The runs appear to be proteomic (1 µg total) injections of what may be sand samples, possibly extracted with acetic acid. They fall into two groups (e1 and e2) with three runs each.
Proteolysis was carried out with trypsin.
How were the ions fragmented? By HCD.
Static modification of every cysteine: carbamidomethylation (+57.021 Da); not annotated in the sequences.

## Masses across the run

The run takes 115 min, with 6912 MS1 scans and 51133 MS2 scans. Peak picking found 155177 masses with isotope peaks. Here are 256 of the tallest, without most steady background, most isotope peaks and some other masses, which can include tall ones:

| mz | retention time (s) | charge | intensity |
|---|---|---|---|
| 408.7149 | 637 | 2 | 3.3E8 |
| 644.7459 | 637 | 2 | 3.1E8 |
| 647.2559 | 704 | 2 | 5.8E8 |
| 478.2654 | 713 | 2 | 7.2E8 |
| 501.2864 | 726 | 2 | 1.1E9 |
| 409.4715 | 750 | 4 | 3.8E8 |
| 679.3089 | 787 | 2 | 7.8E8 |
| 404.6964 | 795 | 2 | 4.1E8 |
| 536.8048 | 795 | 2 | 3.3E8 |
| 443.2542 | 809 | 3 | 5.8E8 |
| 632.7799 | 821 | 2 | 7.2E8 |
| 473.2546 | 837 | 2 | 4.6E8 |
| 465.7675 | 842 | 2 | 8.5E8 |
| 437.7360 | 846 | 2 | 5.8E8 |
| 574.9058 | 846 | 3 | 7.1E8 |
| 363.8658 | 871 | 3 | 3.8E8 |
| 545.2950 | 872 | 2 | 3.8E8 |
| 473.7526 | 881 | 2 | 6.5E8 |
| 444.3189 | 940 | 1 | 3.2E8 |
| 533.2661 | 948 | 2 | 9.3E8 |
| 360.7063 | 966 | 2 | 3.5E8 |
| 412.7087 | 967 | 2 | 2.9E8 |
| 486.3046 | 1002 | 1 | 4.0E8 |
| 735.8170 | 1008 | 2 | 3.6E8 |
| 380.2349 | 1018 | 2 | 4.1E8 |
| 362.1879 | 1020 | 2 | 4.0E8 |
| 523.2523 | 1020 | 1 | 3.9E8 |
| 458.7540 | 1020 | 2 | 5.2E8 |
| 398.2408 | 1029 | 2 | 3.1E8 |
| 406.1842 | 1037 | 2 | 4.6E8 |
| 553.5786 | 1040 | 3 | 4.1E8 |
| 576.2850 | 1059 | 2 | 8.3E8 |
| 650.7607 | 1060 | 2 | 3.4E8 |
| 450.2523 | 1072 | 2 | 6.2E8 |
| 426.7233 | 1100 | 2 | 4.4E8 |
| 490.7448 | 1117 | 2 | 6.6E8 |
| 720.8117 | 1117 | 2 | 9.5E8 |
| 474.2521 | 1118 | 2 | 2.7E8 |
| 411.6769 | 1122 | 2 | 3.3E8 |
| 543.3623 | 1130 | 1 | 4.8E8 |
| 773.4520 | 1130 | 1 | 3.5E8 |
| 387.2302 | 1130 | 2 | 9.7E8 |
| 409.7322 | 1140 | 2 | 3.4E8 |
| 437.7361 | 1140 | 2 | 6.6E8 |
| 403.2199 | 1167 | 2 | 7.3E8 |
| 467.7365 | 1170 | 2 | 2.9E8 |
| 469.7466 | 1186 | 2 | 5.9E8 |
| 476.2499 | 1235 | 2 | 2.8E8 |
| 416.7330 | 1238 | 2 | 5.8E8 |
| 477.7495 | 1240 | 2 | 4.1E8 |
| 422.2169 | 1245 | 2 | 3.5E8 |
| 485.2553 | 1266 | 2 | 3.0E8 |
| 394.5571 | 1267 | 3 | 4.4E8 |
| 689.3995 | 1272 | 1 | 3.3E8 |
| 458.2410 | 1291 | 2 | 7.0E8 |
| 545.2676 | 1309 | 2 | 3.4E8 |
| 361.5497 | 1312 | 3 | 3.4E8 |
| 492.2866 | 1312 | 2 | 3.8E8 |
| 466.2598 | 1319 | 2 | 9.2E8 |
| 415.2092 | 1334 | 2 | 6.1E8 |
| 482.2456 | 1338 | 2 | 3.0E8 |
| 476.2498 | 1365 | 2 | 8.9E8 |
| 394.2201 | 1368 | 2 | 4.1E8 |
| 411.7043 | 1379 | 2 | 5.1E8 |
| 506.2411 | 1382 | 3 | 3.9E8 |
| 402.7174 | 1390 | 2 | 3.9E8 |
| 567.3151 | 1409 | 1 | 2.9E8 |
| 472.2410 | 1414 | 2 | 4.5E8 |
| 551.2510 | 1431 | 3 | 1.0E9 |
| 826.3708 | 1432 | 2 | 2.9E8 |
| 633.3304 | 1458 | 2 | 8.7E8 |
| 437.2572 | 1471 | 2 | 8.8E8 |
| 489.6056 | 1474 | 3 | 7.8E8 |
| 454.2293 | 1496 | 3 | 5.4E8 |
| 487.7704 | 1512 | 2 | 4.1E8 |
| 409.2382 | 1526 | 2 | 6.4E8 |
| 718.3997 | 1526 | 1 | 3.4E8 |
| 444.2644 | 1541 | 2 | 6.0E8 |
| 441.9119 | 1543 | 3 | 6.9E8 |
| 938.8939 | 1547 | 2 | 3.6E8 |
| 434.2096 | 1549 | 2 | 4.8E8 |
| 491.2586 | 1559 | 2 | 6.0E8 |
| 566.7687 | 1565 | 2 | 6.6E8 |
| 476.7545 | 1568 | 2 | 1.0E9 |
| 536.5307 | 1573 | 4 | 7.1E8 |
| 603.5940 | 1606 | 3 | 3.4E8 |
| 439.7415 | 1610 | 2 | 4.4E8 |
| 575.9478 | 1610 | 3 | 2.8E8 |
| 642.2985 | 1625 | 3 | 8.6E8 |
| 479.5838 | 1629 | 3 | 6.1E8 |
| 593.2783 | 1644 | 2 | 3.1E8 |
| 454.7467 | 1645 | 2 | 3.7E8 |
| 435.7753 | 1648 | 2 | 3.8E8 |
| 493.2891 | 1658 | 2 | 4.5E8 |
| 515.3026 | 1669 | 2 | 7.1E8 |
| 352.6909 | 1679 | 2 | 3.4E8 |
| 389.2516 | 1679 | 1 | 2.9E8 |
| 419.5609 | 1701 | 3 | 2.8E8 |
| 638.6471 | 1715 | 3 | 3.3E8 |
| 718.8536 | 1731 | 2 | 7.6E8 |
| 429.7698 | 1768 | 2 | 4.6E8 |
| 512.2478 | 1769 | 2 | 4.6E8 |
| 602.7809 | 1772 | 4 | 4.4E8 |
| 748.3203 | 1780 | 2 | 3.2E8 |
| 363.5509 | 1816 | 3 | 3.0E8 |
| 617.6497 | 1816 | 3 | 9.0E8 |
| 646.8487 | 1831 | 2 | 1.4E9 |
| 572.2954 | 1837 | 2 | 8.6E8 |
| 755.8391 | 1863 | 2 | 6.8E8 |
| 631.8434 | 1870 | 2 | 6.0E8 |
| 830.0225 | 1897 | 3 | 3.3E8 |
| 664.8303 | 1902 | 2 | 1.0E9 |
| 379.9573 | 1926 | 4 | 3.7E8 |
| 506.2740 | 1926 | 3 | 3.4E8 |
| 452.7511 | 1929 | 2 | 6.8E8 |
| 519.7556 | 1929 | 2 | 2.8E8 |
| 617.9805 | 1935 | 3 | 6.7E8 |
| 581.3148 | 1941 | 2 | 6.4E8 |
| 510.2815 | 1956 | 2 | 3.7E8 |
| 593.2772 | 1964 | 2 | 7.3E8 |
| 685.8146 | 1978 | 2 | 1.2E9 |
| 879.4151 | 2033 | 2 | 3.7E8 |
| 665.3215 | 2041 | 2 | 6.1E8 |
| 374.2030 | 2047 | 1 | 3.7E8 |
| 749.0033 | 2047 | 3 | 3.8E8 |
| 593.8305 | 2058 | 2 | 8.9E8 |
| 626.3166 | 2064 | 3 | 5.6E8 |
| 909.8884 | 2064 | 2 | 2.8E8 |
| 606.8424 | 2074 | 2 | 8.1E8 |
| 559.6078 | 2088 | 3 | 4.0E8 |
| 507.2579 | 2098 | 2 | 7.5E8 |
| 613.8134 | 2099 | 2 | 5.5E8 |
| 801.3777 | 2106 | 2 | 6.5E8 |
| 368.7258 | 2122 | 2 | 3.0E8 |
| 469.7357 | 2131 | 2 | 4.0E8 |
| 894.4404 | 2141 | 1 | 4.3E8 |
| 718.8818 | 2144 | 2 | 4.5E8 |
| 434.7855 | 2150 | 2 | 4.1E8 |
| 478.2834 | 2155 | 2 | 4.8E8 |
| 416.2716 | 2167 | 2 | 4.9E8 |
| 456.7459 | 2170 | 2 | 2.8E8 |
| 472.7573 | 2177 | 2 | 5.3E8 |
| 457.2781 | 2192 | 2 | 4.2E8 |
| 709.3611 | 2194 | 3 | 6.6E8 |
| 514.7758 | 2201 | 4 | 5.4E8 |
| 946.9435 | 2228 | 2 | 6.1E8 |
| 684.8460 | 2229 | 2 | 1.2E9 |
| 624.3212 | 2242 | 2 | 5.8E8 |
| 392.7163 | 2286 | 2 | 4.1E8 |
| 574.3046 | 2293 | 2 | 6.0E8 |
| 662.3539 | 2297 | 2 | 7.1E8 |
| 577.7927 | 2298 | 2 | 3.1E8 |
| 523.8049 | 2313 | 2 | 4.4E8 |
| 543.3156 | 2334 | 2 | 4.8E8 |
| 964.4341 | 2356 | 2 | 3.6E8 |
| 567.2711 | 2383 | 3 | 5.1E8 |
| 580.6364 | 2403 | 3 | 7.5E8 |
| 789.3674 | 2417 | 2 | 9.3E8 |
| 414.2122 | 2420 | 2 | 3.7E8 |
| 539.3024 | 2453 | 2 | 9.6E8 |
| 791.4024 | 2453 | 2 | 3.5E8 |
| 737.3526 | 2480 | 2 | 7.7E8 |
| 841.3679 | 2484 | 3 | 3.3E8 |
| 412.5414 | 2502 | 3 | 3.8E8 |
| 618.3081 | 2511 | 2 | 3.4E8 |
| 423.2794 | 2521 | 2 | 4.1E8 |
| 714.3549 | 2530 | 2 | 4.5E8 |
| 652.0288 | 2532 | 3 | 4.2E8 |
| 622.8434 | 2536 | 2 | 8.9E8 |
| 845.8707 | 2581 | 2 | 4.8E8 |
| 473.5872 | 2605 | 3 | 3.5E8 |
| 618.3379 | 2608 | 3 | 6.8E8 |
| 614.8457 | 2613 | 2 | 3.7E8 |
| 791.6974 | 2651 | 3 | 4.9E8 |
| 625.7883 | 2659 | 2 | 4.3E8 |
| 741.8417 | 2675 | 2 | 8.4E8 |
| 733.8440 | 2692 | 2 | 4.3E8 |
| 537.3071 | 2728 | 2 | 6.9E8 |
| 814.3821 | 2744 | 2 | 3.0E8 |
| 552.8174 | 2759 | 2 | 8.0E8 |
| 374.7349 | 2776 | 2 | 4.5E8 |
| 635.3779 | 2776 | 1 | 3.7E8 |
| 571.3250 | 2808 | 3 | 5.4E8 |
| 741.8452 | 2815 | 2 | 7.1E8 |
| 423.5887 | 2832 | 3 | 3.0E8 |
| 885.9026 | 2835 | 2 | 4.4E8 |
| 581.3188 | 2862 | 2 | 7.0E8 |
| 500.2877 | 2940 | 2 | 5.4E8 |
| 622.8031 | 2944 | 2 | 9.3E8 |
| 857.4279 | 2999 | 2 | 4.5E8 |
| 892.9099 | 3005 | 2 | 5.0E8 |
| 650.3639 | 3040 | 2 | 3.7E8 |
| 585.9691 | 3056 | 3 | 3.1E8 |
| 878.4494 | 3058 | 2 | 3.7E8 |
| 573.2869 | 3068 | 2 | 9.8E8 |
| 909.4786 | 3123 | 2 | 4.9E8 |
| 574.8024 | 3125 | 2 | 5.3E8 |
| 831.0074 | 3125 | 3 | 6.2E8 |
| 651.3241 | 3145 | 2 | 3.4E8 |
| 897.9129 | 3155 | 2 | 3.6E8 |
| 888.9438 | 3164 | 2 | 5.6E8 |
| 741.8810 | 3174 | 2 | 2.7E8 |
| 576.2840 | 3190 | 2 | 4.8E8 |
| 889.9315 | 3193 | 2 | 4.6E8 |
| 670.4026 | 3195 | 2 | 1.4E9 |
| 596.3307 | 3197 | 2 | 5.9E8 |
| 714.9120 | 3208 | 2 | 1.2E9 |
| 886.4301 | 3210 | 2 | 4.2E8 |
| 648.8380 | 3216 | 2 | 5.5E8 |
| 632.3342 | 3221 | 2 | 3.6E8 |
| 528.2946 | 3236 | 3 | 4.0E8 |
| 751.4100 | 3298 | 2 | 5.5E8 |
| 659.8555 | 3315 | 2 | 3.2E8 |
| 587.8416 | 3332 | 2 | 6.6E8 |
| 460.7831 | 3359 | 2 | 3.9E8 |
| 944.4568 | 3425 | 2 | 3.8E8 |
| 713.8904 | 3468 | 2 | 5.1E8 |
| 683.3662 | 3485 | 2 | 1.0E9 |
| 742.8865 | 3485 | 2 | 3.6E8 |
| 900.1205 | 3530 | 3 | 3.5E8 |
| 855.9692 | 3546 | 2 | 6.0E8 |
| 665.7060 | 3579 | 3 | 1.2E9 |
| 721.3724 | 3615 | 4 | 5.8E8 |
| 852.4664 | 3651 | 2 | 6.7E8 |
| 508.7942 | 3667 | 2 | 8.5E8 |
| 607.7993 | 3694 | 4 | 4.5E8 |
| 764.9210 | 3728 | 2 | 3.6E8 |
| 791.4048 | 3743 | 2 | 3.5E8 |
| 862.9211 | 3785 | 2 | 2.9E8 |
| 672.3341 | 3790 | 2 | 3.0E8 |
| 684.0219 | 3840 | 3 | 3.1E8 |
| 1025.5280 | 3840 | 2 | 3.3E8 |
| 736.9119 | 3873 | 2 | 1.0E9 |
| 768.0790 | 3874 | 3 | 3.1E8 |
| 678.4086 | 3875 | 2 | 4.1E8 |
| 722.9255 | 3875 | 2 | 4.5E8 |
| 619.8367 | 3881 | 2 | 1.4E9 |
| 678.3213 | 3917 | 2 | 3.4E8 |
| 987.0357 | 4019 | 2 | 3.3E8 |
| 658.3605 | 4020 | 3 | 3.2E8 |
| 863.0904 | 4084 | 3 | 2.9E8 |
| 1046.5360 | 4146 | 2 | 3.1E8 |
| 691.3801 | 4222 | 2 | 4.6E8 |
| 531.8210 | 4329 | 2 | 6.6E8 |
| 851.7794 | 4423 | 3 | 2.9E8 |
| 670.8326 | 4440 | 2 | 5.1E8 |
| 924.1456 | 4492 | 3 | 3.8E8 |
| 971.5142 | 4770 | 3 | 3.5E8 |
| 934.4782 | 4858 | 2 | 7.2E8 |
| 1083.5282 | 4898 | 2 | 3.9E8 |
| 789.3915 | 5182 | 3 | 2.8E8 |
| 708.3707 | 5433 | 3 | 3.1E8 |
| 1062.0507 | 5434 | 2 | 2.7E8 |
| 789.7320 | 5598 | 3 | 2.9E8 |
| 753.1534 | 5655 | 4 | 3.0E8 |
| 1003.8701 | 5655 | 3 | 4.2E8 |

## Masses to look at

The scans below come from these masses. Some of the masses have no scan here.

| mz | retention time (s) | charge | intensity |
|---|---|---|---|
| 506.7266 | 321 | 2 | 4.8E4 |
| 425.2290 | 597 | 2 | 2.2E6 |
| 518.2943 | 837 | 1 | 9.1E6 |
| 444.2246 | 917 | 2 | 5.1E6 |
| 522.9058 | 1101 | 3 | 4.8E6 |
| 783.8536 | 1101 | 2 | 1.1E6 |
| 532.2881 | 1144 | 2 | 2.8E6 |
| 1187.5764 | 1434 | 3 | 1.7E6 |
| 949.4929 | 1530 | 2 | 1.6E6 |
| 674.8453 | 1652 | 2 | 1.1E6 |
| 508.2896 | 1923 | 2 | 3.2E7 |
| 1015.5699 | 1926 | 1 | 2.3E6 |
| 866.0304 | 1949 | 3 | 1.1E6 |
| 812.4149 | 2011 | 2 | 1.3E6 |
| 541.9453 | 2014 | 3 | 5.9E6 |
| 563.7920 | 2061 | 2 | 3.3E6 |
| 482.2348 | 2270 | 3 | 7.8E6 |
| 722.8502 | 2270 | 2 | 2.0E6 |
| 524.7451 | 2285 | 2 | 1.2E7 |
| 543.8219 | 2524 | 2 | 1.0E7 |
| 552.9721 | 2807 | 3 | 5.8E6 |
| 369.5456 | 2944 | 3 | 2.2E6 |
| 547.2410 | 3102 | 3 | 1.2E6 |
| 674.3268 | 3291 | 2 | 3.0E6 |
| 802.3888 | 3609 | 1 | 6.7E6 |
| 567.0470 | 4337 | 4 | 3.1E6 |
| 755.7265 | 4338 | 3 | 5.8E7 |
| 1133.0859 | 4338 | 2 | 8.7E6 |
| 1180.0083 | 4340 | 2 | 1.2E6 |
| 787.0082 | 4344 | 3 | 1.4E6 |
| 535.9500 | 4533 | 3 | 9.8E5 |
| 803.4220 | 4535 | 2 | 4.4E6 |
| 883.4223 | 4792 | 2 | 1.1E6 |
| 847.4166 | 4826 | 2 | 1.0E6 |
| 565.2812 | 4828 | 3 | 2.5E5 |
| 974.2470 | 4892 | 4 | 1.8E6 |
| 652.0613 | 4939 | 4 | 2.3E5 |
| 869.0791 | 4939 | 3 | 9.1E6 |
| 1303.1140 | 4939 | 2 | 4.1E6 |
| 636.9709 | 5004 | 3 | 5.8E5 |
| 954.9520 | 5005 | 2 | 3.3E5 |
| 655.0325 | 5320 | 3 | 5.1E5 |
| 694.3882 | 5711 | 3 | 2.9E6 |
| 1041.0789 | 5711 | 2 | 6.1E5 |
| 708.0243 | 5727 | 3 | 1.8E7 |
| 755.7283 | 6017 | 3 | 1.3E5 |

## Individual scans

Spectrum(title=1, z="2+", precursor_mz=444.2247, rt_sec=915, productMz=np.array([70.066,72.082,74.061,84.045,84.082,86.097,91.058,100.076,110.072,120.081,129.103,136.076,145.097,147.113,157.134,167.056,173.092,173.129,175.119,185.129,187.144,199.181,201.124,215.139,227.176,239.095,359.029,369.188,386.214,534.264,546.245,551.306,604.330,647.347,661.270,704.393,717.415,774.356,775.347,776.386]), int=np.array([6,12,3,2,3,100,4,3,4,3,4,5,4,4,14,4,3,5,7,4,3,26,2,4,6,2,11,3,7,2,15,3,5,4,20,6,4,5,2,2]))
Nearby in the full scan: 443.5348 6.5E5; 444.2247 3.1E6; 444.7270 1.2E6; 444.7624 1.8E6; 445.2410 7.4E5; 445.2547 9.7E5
Matched peaks:
y1 175.119
y3 386.214
y4 546.245
y5 661.270
y6 774.356
b2 227.176
y3-NH3 369.188
a2 199.181
imm(P) 70.066
imm(L/I) 86.097
Peptide: LLDCPNR, probability 99%

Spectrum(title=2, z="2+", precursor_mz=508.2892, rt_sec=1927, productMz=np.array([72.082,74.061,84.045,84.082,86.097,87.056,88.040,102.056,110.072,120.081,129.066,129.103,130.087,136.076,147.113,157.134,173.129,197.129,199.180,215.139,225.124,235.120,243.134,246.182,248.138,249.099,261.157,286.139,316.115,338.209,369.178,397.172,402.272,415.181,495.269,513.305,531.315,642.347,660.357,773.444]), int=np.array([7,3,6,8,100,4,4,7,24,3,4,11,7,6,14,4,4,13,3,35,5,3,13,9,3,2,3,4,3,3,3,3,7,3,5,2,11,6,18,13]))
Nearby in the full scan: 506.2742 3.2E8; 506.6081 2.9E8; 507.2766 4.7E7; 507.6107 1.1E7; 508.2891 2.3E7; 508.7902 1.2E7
Matched peaks:
y1 147.113
y2 246.182
y4 402.272
y5 531.315
y6 660.357
y7 773.444
b2 243.134
y1-H2O 129.103
y1-NH3 130.087
y5-H2O 513.305
y6-H2O 642.347
b2-H2O 225.124
b3-H2O 338.209
a1 102.056
a2 215.139
internal EGV 286.139
internal EEG 316.115
internal EEGV 415.181
imm(V) 72.082
imm(E-H2O) 84.045
imm(K-NH3) 84.082
imm(L/I) 86.097
Peptide: ELLEEGVVK, probability 99%

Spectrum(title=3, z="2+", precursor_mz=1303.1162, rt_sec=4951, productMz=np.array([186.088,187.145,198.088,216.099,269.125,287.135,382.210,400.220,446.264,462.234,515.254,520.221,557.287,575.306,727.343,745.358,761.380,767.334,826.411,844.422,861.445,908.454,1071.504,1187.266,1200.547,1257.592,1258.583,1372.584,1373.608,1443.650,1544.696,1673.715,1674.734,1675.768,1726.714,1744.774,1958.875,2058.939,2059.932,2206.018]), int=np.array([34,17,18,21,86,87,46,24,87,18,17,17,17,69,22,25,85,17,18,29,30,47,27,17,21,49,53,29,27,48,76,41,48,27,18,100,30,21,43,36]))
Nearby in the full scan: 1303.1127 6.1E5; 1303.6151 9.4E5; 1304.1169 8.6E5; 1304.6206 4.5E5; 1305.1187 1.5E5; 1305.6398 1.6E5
Matched peaks:
y4 446.264
y5 575.306
y6 761.380
y7 908.454
y8 1071.504
y9 1200.547
y10 1257.592
y11 1372.584
y12 1443.650
y13 1544.696
y14 1673.715
y15 1744.774
y18 2058.939
y19 2206.018
b2 186.088
b3 287.135
b4 400.220
b8 861.445
y5-H2O 557.287
y22-H2O++ 1258.583
b3-H2O 269.125
b4-H2O 382.210
b7-NH3 745.358
b8-NH3 844.422
internal NT-H2O 198.088
internal NT 216.099
internal FTNV 462.234
internal FWEG 520.221
y18 isotope 2059.932
Peptide: ANTIFTNVAETADGEYFWEGLEK, probability 99%

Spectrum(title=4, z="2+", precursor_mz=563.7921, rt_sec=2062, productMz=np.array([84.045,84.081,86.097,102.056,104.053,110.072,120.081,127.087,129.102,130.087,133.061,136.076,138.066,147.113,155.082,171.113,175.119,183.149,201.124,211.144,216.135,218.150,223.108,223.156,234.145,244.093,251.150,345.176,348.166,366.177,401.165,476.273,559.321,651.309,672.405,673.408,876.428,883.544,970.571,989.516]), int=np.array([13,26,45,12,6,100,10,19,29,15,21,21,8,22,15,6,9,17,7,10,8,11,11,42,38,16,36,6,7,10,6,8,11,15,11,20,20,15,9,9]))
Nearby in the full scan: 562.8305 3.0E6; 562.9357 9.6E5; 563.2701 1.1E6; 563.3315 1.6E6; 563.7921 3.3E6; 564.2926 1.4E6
Matched peaks:
y1 147.113
y2 234.145
y4 476.273
y8 876.428
y9 989.516
b2 251.150
b3 366.177
b6 651.309
y1-H2O 129.102
y1-NH3 130.087
y2-H2O 216.135
y3-H2O 345.176
b3-H2O 348.166
a2 223.156
internal LG 171.113
internal DLGD 401.165
imm(E-H2O) 84.045
imm(K-NH3) 84.081
imm(L/I) 86.097
imm(E) 102.056
imm(H) 110.072
Peptide: HLDLGDLESK, probability 99%

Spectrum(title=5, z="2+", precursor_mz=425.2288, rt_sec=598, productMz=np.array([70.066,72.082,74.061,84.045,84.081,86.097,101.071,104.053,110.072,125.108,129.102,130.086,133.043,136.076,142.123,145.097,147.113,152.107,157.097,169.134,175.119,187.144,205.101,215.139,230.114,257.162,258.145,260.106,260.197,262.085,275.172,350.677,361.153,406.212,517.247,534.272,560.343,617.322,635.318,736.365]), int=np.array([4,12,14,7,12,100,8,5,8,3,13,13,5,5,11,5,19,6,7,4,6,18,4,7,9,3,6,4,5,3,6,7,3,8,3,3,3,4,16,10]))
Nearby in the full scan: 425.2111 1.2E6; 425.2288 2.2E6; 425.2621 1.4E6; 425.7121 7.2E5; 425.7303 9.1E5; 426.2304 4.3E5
Matched peaks:
y1 147.113
y2 275.172
y3 406.212
y4 534.272
y5 635.318
y6 736.365
b2 215.139
y1-H2O 129.102
y1-NH3 130.086
y2-H2O 257.162
y2-NH3 258.145
y4-NH3 517.247
a2 187.144
internal TQ 230.114
internal QM 260.106
internal TQM 361.153
imm(T) 74.061
imm(Q-NH3) 84.045
imm(K-NH3) 84.081
imm(L/I) 86.097
imm(Q) 101.071
imm(M) 104.053
Peptide: LTTQMQK, probability 99%

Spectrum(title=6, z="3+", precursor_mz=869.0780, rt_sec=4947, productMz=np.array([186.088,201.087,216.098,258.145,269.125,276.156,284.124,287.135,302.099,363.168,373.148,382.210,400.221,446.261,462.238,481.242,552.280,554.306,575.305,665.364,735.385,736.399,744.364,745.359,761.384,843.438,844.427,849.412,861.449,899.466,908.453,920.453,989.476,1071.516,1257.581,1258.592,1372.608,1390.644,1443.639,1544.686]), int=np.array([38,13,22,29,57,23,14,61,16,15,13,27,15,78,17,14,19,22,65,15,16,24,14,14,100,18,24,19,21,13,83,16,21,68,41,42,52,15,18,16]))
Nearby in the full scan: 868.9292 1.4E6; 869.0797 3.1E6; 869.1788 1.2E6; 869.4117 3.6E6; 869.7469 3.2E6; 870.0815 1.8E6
The same neutral mass as scan 3, in a different charge state and at about the same time. Recurring here: that scan's y5, y6, y7, y8, y10, y11, y12 and y13.
Matched peaks:
y2 276.156
y4 446.261
y5 575.305
y6 761.384
y7 908.453
y8 1071.516
y10 1257.581
y11 1372.608
y12 1443.639
y13 1544.686
b2 186.088
b3 287.135
b4 400.221
b8 861.449
y2-H2O 258.145
y22-H2O++ 1258.592
b3-H2O 269.125
b4-H2O 382.210
b7-H2O 744.364
b7-NH3 745.359
b8-H2O 843.438
b8-NH3 844.427
internal AE 201.087
internal NT 216.098
internal DGE 302.099
internal FTN 363.168
internal WEG 373.148
internal FTNV 462.238
Peptide: ANTIFTNVAETADGEYFWEGLEK, probability 99%

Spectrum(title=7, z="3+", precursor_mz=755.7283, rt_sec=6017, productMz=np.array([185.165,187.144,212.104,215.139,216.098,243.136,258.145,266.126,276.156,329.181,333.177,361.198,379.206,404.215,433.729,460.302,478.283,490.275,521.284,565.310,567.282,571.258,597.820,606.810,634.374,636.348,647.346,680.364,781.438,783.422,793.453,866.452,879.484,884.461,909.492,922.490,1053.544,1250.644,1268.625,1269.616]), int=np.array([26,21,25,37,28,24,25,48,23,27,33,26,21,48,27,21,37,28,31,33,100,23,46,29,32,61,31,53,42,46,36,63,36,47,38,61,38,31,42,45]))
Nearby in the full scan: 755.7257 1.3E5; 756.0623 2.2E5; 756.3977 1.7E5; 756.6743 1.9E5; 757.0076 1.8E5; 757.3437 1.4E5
Matched peaks:
y2 276.156
y3 333.177
y4 404.215
y5 567.282
y6 680.364
y7 793.453
y8 922.490
y9 1053.544
y11 1268.625
b2 266.126
b3 379.206
b4 478.283
b5 565.310
b6 636.348
b7 783.422
b8 884.461
y2-H2O 258.145
b3-H2O 361.198
b8-H2O 866.452
b8-H2O++ 433.729
b9-H2O++ 490.275
b11-H2O++ 597.820
internal TL-CO 187.144
internal TL 215.139
internal NT 216.098
internal EL 243.136
internal TLN 329.181
Peptide: HQLVSAFTLNTMELIYAGEK, probability 99%

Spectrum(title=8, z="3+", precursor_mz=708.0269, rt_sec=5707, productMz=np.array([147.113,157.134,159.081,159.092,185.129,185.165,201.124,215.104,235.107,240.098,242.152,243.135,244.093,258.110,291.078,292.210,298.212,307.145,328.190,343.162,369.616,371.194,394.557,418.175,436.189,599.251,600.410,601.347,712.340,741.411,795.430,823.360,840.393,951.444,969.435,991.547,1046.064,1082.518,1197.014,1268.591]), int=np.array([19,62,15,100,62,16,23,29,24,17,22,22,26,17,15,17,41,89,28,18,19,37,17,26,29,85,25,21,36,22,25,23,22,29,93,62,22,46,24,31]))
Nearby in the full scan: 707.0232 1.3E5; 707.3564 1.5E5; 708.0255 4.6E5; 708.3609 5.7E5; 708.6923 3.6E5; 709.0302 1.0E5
Matched peaks:
y1 147.113
y2 307.145
y3 436.189
y4 599.251
y5 712.340
y6 840.393
y7 969.435
y8 1082.518
y9 1268.591
b2 185.129
b3 298.212
y3-H2O 418.175
y6-NH3 823.360
a2 157.134
internal VD 215.104
internal EQ-H2O 240.098
internal QL 242.152
internal IE 243.135
internal DQ 244.093
internal EQ 258.110
internal IVD 328.190
internal VDQ 343.162
internal IEQ 371.194
imm(W) 159.092
Peptide: ALIVDVDQWIEQLYECK, probability 99%

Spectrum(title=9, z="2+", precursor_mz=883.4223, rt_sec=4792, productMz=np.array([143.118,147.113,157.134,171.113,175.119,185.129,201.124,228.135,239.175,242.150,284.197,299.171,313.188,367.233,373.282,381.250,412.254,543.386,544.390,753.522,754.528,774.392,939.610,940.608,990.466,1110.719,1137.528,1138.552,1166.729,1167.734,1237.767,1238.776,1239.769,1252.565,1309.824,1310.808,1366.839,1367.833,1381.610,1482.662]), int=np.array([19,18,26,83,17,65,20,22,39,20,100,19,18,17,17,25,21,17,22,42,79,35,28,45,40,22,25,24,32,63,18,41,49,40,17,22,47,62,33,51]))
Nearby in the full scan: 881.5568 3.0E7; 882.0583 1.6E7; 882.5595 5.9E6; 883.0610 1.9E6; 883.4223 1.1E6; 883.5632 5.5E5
Matched peaks:
y1 175.119
y6 774.392
y8 990.466
y9 1137.528
y10 1252.565
y11 1381.610
y12 1482.662
b2 185.129
b3 284.197
b4-H2O 367.233
a2 157.134
Peptide: IAVTEDFTDAFAYFR, probability 90%

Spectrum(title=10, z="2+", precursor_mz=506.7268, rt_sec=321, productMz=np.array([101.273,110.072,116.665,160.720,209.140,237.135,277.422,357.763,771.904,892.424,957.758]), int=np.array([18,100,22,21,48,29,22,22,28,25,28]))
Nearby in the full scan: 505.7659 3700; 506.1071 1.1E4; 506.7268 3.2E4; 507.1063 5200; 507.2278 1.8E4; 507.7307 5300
Matched peaks: none made
Peptide: not identified

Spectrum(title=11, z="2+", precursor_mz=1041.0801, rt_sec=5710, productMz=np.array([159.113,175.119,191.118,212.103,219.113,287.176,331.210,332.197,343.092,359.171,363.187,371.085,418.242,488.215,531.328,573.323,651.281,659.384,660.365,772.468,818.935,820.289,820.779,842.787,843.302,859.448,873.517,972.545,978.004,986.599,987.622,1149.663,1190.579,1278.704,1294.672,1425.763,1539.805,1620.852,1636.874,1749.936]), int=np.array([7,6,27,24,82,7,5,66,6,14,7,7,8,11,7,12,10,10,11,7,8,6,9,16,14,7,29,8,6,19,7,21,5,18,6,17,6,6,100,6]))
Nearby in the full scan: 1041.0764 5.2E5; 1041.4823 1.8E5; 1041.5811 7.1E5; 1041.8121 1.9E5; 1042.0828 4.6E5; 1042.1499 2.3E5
Matched peaks:
y1 175.119
y3 331.210
y4 418.242
y5 531.328
y6 659.384
y7 772.468
y8 873.517
y9 986.599
y10 1149.663
y11 1278.704
y12 1425.763
y13 1539.805
y14 1636.874
y14++ 818.935
b2 219.113
b3 332.197
a2 191.118
internal PN 212.103
internal PNF 359.171
internal PNFE 488.215
internal PNFEY 651.281
Peptide: AFLLPNFEYITLQLSGVR, probability 99%

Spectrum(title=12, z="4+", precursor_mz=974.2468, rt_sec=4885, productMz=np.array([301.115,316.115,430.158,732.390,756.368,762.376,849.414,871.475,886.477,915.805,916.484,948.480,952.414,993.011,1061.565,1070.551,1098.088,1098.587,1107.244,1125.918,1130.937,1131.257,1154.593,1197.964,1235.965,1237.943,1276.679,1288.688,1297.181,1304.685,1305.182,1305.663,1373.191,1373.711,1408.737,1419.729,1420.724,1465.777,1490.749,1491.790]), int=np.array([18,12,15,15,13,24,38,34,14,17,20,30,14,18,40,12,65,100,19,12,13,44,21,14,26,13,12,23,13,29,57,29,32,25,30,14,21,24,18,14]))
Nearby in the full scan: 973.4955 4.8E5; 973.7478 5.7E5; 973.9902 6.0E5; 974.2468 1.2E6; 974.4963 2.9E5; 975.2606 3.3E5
Matched peaks:
y15++ 871.475
y17++ 993.011
y19++ 1098.088
y19+++ 732.390
y23++ 1304.685
y24++ 1373.191
y24+++ 915.805
y25++ 1408.737
y29+++ 1107.244
y30+++ 1130.937
y31+++ 1154.593
y33+++ 1235.965
b3 301.115
b4 430.158
internal ADE 316.115
y19++ isotope 1098.587
y23++ isotope 1305.182
Peptide: NADEAANYLLAHGNEIPLQDAANPFRDDLLNQVLR isolated at M+3, probability 80%; or NADEAANYLLAHGN[Deamidated]EIPLQDAANPFRDDLLNQVLR isolated at M+2, probability 5%; or other, probability 15%

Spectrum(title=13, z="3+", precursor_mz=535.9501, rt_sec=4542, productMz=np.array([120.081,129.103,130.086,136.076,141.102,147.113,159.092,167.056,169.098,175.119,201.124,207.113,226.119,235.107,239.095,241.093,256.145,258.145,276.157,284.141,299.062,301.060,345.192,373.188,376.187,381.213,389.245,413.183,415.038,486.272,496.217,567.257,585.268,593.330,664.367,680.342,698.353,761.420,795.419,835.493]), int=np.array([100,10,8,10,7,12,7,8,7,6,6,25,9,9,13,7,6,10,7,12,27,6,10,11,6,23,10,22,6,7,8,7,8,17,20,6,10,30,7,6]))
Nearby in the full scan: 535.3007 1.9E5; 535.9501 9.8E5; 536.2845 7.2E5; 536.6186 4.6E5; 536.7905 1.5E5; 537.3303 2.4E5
Matched peaks:
y1 147.113
y2 276.157
y5 593.330
y6 664.367
y7 761.420
y7++ 381.213
b6 698.353
y1-H2O 129.103
y1-NH3 130.086
y2-H2O 258.145
b6-H2O 680.342
internal PA-CO 141.102
internal PA 169.098
internal PAG 226.119
internal PW-CO 256.145
internal PW 284.141
internal FPAG 373.188
internal PWE 413.183
internal PAGFL 486.272
internal PWETA 585.268
imm(F) 120.081
imm(W) 159.092
Peptide: LPWETAFPAGFLEK, probability 99%

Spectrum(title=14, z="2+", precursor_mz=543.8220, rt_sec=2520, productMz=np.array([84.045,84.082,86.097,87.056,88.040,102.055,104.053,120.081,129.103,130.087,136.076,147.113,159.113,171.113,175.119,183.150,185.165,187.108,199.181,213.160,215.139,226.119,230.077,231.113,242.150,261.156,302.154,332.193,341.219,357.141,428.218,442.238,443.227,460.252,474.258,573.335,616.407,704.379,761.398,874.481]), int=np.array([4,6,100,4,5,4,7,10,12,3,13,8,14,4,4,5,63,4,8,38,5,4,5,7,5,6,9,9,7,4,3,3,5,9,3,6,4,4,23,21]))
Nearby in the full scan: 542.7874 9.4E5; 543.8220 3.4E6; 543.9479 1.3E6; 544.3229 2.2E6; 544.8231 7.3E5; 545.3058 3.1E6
Matched peaks:
y1 147.113
y2 261.156
y3 332.193
y4 460.252
y5 573.335
y6 704.379
y7 761.398
y8 874.481
b2 213.160
y1-H2O 129.103
y1-NH3 130.087
y4-H2O 442.238
y4-NH3 443.227
a2 185.165
internal LG 171.113
internal IQ 242.150
internal LGM 302.154
imm(Q-NH3) 84.045
imm(K-NH3) 84.082
imm(L/I) 86.097
imm(N) 87.056
imm(M) 104.053
Peptide: VLLGMIQANK, probability 99%

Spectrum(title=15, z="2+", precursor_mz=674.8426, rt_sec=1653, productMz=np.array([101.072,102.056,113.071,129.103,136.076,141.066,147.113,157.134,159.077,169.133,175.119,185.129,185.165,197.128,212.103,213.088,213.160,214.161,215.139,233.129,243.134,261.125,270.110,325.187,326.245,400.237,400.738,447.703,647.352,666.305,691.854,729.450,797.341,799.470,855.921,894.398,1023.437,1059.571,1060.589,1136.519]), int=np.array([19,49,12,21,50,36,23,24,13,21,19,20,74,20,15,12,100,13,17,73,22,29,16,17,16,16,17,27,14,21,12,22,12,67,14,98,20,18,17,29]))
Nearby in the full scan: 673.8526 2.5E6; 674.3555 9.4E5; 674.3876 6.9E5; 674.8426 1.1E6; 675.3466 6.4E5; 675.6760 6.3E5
Matched peaks:
y1 147.113
y7 666.305
y8 797.341
y9 894.398
y9++ 447.703
y10 1023.437
y11 1136.519
b2 213.160
b3 326.245
y1-H2O 129.103
a2 185.165
imm(E) 102.056
b2 isotope 214.161
Peptide: IVIEPMSSSSGNK, probability 99%

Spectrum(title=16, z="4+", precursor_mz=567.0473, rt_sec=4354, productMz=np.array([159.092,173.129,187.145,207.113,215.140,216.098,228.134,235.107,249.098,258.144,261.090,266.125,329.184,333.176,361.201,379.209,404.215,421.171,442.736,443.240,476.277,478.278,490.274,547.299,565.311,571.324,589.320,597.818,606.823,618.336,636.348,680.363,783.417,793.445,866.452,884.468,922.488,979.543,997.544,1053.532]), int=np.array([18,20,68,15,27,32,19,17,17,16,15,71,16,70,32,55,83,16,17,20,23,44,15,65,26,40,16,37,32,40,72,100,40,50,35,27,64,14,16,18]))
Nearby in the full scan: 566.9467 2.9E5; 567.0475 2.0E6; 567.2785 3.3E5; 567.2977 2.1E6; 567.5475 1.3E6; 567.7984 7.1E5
Same neutral mass as scan 7, at another charge, but 28 min earlier. Shared peaks include scan 7's b7, b8, y3, y4, y6, y7, y8 and y9.
Matched peaks:
y3 333.176
y4 404.215
y6 680.363
y7 793.445
y8 922.488
y9 1053.532
b2 266.125
b3 379.209
b4 478.278
b5 565.311
b6 636.348
b7 783.417
b8 884.468
b8++ 442.736
b9 997.544
b11++ 606.823
y2-H2O 258.144
b2-NH3 249.098
b3-H2O 361.201
b5-H2O 547.299
b6-H2O 618.336
b8-H2O 866.452
b9-H2O 979.543
b9-H2O++ 490.274
b11-H2O++ 597.818
internal TL-CO 187.145
internal YA-CO 207.113
internal TL 215.140
internal NT 216.098
internal LN 228.134
internal YA 235.107
internal ME 261.090
internal TLN 329.184
internal YAGE 421.171
Peptide: HQLVSAFTLNTMELIYAGEK, probability 99%

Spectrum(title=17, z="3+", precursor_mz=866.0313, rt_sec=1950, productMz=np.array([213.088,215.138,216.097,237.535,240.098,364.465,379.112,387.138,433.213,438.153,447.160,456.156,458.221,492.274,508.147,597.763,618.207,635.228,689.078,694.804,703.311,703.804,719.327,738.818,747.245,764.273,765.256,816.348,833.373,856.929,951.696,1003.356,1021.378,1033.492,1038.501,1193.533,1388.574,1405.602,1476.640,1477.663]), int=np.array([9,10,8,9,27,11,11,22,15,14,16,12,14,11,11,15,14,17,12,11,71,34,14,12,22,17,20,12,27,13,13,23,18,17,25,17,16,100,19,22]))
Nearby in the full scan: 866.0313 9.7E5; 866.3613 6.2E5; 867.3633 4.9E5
Matched peaks:
y5 719.327
y6 833.373
y8 1033.492
y9 1193.533
y11 1405.602
y11++ 703.311
y12 1476.640
y12++ 738.818
b5 635.228
b6 764.273
b8 1021.378
y6-NH3 816.348
y11-NH3 1388.574
b2-NH3 240.098
b3-NH3 387.138
b5-NH3 618.207
b6-NH3 747.245
b8-H2O 1003.356
internal PD 213.088
internal M[Oxidation]CA 379.112
Peptide: QQM[Oxidation]CAEEQVAPDCSINQCFHK, probability 90%

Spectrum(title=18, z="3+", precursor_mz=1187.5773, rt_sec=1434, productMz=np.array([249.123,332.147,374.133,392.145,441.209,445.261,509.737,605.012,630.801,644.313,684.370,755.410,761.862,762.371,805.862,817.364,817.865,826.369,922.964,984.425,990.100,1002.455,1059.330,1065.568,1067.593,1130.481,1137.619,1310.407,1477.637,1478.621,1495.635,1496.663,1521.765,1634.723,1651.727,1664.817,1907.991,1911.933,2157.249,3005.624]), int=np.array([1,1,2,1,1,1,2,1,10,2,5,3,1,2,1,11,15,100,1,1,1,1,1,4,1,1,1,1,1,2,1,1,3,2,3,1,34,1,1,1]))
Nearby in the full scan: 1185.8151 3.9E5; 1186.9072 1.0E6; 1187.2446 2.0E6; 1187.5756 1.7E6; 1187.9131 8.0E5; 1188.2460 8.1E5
Matched peaks: none made
Peptide: not identified

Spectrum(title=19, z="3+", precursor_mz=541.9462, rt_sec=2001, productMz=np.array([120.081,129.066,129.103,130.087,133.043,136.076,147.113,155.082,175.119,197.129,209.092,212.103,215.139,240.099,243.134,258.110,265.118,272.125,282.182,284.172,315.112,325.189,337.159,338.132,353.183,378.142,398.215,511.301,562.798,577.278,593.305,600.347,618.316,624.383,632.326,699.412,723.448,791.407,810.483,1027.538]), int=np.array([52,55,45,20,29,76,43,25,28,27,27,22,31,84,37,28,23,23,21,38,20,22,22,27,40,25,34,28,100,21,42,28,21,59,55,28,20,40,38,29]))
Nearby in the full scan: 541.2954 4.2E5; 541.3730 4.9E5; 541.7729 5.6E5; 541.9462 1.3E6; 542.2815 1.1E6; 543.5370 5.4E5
Matched peaks:
y1 147.113
y2 284.172
y3 398.215
y4 511.301
y5 624.383
y6 723.448
y7 810.483
y9 1027.538
y10++ 562.798
b2 258.110
y1-H2O 129.103
y1-NH3 130.087
y11-H2O++ 618.316
b2-H2O 240.099
b3-H2O 353.183
internal PG 155.082
internal LE-CO 215.139
internal LE 243.134
internal PGC 315.112
imm(C(cam)) 133.043
Peptide: EQLEPGCSVLLNHK, probability 99%

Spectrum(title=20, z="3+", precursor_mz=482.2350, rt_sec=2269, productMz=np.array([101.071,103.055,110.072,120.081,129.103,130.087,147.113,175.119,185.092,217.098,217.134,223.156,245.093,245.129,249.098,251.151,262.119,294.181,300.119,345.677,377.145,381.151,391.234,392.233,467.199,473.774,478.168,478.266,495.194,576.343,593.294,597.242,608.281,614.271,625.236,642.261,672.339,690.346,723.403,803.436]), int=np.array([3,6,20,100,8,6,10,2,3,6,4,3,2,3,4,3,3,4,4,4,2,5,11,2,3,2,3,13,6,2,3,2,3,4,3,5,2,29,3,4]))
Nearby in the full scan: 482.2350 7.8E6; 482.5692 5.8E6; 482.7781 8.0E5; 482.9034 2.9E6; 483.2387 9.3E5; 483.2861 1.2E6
Matched peaks:
y1 147.113
y2 294.181
y3 391.234
y4 478.266
y5 593.294
y6 690.346
y6++ 345.677
y7 803.436
b2 262.119
b3 377.145
b5 642.261
y1-H2O 129.103
y1-NH3 130.087
y6-H2O 672.339
b2-NH3 245.093
b5-NH3 625.236
a5 614.271
internal SP 185.092
internal PF-CO 217.134
internal HI-CO 223.156
internal PF 245.129
internal HI 251.151
internal PDS 300.119
internal DQH 381.151
internal NDQH 495.194
imm(Q) 101.071
imm(H) 110.072
imm(F) 120.081
Peptide: FNDQHIPDSPFK, probability 99%

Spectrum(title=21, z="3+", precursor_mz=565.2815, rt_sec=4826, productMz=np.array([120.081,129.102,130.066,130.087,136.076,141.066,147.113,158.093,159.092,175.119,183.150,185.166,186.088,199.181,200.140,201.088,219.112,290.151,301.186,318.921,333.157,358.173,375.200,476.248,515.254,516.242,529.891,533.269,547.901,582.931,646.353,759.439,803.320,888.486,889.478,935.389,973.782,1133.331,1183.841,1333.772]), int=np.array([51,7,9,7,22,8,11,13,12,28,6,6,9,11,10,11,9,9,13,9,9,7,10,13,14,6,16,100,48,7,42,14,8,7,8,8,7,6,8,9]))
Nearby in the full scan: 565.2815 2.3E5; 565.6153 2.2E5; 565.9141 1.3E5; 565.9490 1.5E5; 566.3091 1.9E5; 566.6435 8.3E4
Matched peaks:
y1 175.119
y3 375.200
y4 476.248
y5 533.269
y6 646.353
y7 759.439
y8 888.486
b2 186.088
b3 333.157
b8 935.389
y3-NH3 358.173
y5-H2O 515.254
y5-NH3 516.242
a2 158.093
internal AE 201.088
internal AF 219.112
imm(F) 120.081
imm(W) 159.092
Peptide: NAFESWAELLGTAER, probability 99%

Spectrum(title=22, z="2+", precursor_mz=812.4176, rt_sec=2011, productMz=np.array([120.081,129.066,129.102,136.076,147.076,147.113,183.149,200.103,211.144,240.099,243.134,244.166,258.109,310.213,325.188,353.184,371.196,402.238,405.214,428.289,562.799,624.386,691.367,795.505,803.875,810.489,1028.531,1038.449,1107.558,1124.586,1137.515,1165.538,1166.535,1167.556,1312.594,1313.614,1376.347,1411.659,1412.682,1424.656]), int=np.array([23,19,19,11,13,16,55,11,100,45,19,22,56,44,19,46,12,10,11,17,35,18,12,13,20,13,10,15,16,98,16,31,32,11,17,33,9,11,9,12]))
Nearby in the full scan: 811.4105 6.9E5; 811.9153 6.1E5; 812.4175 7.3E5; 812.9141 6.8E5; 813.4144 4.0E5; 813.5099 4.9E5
The same neutral mass as scan 19, in a different charge state and at about the same time. The peaks in common include scan 19's b2, y1, y5, y7 and y10++.
Matched peaks:
y1 147.113
y5 624.386
y7 810.489
y10 1124.586
y10++ 562.799
b2 258.109
b3 371.196
y1-H2O 129.102
y10-NH3 1107.558
b2-H2O 240.099
b3-H2O 353.184
Peptide: EQLEPGCSVLLNHK, probability 90%

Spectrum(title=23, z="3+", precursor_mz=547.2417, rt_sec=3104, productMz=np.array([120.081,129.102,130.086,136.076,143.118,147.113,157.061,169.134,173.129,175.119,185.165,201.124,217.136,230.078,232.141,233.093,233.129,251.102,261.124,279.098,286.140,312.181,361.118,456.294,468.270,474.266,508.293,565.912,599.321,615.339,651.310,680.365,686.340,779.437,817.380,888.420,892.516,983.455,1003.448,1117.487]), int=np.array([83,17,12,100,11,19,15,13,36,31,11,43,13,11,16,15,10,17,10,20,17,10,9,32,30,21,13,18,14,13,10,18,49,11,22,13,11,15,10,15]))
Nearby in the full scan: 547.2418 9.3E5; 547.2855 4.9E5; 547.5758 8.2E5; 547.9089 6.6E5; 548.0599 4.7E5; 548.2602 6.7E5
Matched peaks:
y1 175.119
y2 312.181
y4 468.270
y6 686.340
y7 817.380
y8 888.420
y9 1003.448
y10 1117.487
b2 279.098
a2 251.102
internal MND 361.118
imm(Y) 136.076
Peptide: YDLMNDAMSMGVHR, probability 99%

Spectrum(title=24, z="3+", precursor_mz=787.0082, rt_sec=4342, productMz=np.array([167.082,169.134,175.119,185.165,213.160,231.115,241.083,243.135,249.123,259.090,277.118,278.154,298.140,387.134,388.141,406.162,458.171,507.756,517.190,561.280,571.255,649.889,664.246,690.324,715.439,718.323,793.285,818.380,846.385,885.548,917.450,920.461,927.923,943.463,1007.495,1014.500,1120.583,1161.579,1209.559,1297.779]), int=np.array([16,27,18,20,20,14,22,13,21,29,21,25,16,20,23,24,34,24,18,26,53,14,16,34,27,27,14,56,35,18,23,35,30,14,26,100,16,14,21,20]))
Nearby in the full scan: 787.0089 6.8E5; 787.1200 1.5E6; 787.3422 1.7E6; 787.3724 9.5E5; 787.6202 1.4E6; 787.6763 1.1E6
Matched peaks:
y1 175.119
y4 561.280
y5 690.324
y6 818.380
y7 917.450
y8 1014.500
y8++ 507.756
y9 1161.579
b2 277.118
b3 406.162
b5 664.246
b6 793.285
b4-H2O 517.190
a2 249.123
Peptide: EFEEEEFEEFPVQEWAER, probability 99%
Likely co-fragmented peptide: CPEALFQPSFLGMESAGIHETSYNSIMK/4 at m/z 786.87, with y2 278.154, b3 387.134, b4 458.171, b5 571.255, b6 718.323, b7 846.385, y8 943.463, y10 1209.559

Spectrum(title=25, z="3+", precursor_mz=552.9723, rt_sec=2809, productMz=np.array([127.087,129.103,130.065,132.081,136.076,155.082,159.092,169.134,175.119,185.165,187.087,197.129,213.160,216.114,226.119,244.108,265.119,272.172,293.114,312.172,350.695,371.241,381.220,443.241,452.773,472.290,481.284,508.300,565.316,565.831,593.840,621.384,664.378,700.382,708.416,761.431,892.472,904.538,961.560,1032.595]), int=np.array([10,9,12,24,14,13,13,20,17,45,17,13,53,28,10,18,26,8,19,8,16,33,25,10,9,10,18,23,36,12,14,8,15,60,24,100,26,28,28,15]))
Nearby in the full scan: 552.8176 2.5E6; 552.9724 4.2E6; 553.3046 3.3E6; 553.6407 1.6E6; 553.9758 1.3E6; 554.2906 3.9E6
Matched peaks:
y1 175.119
y3 371.241
y4 508.300
y5 621.384
y6 708.416
y8 904.538
y8++ 452.773
y9 961.560
y9++ 481.284
y10 1032.595
y12++ 593.840
b2 244.108
a2 216.114
internal GPA 226.119
imm(W) 159.092
Peptide: GWGGLGPAGPVSIHPVR, probability 99%

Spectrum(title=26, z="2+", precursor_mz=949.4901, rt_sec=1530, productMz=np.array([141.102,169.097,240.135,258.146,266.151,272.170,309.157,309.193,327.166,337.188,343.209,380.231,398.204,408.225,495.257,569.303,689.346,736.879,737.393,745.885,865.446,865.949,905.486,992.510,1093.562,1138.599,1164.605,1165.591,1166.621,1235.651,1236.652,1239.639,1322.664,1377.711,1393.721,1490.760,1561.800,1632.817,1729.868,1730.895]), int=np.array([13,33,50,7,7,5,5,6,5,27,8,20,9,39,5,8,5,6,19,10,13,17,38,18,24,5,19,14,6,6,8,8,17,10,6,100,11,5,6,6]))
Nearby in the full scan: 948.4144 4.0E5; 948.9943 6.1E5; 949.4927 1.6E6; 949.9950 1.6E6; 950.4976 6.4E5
Matched peaks:
y2 272.170
y3 343.209
y5 569.303
y7 737.393
y9 905.486
y10 992.510
y11 1093.562
y12 1164.605
y13 1235.651
y14 1322.664
y15 1393.721
y16 1490.760
y16++ 745.885
y17 1561.800
y18 1632.817
y19 1729.868
y19++ 865.446
b2 169.097
b3 266.151
b4 337.188
b5 408.225
y16-H2O++ 736.879
a2 141.102
a4 309.193
a5 380.231
internal APA 240.135
internal APAS 327.166
internal PASAA 398.204
internal PAAPAS 495.257
y19++ isotope 865.949
y13 isotope 1236.652
Peptide: PAPAAPASAATSPAPAPEAPR, probability 99%

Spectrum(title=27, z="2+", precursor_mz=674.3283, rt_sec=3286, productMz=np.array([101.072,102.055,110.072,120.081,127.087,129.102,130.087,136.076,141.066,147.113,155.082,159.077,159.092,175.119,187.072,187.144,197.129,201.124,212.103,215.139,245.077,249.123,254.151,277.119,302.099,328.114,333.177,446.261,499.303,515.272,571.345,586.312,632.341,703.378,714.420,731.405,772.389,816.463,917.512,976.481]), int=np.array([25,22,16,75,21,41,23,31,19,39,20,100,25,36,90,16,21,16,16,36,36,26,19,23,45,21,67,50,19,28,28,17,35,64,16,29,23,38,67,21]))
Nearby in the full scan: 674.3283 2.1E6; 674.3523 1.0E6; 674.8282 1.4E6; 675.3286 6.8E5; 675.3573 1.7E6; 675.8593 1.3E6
Matched peaks:
y1 147.113
y3 333.177
y4 446.261
y5 632.341
y6 703.378
y7 816.463
y8 917.512
b2 187.072
b3 302.099
y1-H2O 129.102
y1-NH3 130.087
y9-NH3++ 515.272
a2 159.077
internal TL-CO 187.144
internal TL-H2O 197.129
internal TL 215.139
internal DE 245.077
imm(E) 102.055
imm(W) 159.092
Peptide: DADETLAWIGEK, probability 99%

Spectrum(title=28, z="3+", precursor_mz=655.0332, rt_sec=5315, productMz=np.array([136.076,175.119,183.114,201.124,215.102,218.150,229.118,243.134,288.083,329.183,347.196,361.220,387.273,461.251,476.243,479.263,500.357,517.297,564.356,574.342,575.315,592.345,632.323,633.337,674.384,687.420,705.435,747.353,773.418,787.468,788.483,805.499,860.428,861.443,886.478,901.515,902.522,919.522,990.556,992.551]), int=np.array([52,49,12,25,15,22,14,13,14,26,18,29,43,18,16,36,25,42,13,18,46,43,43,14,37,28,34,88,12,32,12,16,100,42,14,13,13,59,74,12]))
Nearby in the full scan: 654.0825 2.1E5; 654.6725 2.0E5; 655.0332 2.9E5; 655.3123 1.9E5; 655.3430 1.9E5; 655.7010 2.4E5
Matched peaks:
y2 218.150
y3 347.196
y5 517.297
y6 632.323
y7 747.353
y8 860.428
b2 229.118
b4 479.263
b5 592.345
b6 705.435
b8 919.522
b9 990.556
y3-H2O 329.183
b4-H2O 461.251
b5-H2O 574.342
b6-H2O 687.420
b8-H2O 901.515
a2 201.124
internal VD 215.102
internal LE 243.134
internal DDG 288.083
b8-H2O isotope 902.522
Peptide: EVIHLLVDAILDDGLEAK, probability 99%

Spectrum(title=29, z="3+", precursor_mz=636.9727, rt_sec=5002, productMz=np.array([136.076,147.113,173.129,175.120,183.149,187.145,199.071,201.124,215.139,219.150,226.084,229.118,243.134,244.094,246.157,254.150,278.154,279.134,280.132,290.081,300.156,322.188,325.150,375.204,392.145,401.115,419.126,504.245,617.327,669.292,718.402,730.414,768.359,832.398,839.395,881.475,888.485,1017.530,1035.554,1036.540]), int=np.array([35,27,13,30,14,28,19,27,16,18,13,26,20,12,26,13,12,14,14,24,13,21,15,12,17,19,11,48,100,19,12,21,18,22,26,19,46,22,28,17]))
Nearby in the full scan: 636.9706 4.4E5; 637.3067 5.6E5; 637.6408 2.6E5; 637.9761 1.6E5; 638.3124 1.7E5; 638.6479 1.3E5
Matched peaks:
y1 175.120
y2 246.157
y3 375.204
y4 504.245
y5 617.327
y6 730.414
y8 888.485
y9 1035.554
b2 244.094
b2-H2O 226.084
b3-H2O 325.150
internal TL-CO 187.145
internal VE-CO 201.124
internal TL 215.139
internal VE 229.118
internal EI 243.134
internal EC 290.081
internal ECE-H2O 401.115
internal ECE 419.126
Peptide: ENVECEIFGTLLEEAR, probability 99%

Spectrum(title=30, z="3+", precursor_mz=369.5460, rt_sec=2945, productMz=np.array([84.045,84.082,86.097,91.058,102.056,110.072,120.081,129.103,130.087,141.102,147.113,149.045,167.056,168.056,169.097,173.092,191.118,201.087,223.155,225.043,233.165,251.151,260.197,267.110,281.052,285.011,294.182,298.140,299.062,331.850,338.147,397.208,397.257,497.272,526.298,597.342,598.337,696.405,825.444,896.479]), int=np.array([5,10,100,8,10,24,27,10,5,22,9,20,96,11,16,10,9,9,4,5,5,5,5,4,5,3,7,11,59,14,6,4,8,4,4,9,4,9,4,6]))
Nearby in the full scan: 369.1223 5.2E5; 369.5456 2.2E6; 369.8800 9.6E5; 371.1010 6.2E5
Matched peaks:
y1 147.113
y2 260.197
y3 397.257
y4 526.298
y5 597.342
y6 696.405
y7 825.444
y8 896.479
y9++ 497.272
y9+++ 331.850
y1-H2O 129.103
y1-NH3 130.087
internal PAE 298.140
internal AEH 338.147
internal PAEV 397.208
imm(E-H2O) 84.045
imm(K-NH3) 84.082
imm(L/I) 86.097
imm(E) 102.056
imm(H) 110.072
Peptide: IPAEVAEHLK, probability 99%

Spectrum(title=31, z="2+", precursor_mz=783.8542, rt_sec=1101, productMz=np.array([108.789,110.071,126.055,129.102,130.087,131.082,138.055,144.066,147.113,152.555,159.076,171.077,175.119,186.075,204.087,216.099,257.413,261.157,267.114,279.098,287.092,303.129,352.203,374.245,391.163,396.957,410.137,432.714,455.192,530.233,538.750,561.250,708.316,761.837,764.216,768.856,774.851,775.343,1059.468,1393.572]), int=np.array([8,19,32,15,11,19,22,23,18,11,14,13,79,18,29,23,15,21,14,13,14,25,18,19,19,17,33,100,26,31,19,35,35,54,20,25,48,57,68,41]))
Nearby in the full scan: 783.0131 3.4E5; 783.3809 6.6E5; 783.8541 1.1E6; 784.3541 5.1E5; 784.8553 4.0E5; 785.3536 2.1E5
Matched peaks:
y1 175.119
y4 561.250
y5 708.316
y8++ 538.750
b2 159.076
b3 216.099
b4 303.129
y8-NH3 1059.468
y8-NH3++ 530.233
a2 131.082
precursor-H2O++ 774.851
precursor-NH3++ 775.343
Peptide: SAGSSTPDRFPCER, probability 95%

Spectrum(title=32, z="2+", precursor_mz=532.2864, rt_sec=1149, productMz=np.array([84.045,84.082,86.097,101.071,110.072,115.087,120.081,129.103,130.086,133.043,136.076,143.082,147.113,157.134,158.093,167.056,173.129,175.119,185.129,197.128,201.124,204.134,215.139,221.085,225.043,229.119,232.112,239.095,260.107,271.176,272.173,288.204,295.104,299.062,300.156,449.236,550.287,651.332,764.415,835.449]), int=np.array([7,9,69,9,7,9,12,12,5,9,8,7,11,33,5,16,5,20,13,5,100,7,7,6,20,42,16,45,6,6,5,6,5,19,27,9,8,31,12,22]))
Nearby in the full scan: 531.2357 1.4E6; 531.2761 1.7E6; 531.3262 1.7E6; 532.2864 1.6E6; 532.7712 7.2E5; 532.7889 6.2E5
Matched peaks:
y1 147.113
y4 449.236
y5 550.287
y6 651.332
y7 764.415
y8 835.449
b2 229.119
b3 300.156
y1-H2O 129.103
y1-NH3 130.086
a2 201.124
internal IA-CO 157.134
internal IA 185.129
internal IT-H2O 197.128
internal IT 215.139
imm(K-NH3) 84.082
imm(L/I) 86.097
Peptide: DIAITTSNTK, probability 99%

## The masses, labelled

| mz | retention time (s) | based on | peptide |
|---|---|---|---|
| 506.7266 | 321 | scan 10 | unassigned |
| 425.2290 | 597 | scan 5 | LTTQMQK |
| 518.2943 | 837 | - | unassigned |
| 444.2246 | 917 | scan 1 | LLDCPNR |
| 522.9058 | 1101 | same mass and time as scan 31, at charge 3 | SAGSSTPDRFPCER |
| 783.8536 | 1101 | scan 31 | SAGSSTPDRFPCER |
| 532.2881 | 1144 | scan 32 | DIAITTSNTK |
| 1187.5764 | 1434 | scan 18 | unassigned |
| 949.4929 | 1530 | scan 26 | PAPAAPASAATSPAPAPEAPR |
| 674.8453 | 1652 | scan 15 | IVIEPMSSSSGNK |
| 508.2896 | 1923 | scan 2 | ELLEEGVVK |
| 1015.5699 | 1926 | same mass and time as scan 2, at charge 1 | ELLEEGVVK |
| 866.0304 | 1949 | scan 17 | QQM[Oxidation]CAEEQVAPDCSINQCFHK |
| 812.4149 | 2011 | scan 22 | EQLEPGCSVLLNHK |
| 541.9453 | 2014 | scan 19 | EQLEPGCSVLLNHK |
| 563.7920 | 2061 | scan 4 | HLDLGDLESK |
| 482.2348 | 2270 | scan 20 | FNDQHIPDSPFK |
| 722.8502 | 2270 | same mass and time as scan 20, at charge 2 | FNDQHIPDSPFK |
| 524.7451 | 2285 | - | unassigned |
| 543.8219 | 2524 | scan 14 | VLLGMIQANK |
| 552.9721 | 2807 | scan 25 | GWGGLGPAGPVSIHPVR |
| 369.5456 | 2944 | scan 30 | IPAEVAEHLK |
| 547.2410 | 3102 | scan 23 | YDLMNDAMSMGVHR |
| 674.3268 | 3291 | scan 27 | DADETLAWIGEK |
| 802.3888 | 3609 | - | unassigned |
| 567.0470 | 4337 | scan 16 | HQLVSAFTLNTMELIYAGEK |
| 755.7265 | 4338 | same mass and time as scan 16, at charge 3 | HQLVSAFTLNTMELIYAGEK |
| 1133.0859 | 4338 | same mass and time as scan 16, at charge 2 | HQLVSAFTLNTMELIYAGEK |
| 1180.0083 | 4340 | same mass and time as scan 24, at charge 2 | EFEEEEFEEFPVQEWAER |
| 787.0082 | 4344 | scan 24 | EFEEEEFEEFPVQEWAER |
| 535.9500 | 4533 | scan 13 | LPWETAFPAGFLEK |
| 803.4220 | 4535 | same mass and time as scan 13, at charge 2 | LPWETAFPAGFLEK |
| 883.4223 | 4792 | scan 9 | IAVTEDFTDAFAYFR |
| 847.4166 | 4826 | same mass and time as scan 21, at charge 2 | NAFESWAELLGTAER |
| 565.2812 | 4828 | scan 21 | NAFESWAELLGTAER |
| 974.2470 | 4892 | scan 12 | NADEAANYLLAHGNEIPLQDAANPFRDDLLNQVLR isolated at M+3 (uncertain) |
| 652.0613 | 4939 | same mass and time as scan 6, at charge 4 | ANTIFTNVAETADGEYFWEGLEK |
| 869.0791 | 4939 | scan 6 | ANTIFTNVAETADGEYFWEGLEK |
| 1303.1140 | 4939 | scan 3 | ANTIFTNVAETADGEYFWEGLEK |
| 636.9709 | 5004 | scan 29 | ENVECEIFGTLLEEAR |
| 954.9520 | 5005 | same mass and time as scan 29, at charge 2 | ENVECEIFGTLLEEAR |
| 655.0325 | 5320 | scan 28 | EVIHLLVDAILDDGLEAK |
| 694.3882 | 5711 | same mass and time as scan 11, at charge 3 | AFLLPNFEYITLQLSGVR |
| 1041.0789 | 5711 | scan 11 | AFLLPNFEYITLQLSGVR |
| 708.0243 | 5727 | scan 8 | ALIVDVDQWIEQLYECK |
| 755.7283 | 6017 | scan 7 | HQLVSAFTLNTMELIYAGEK |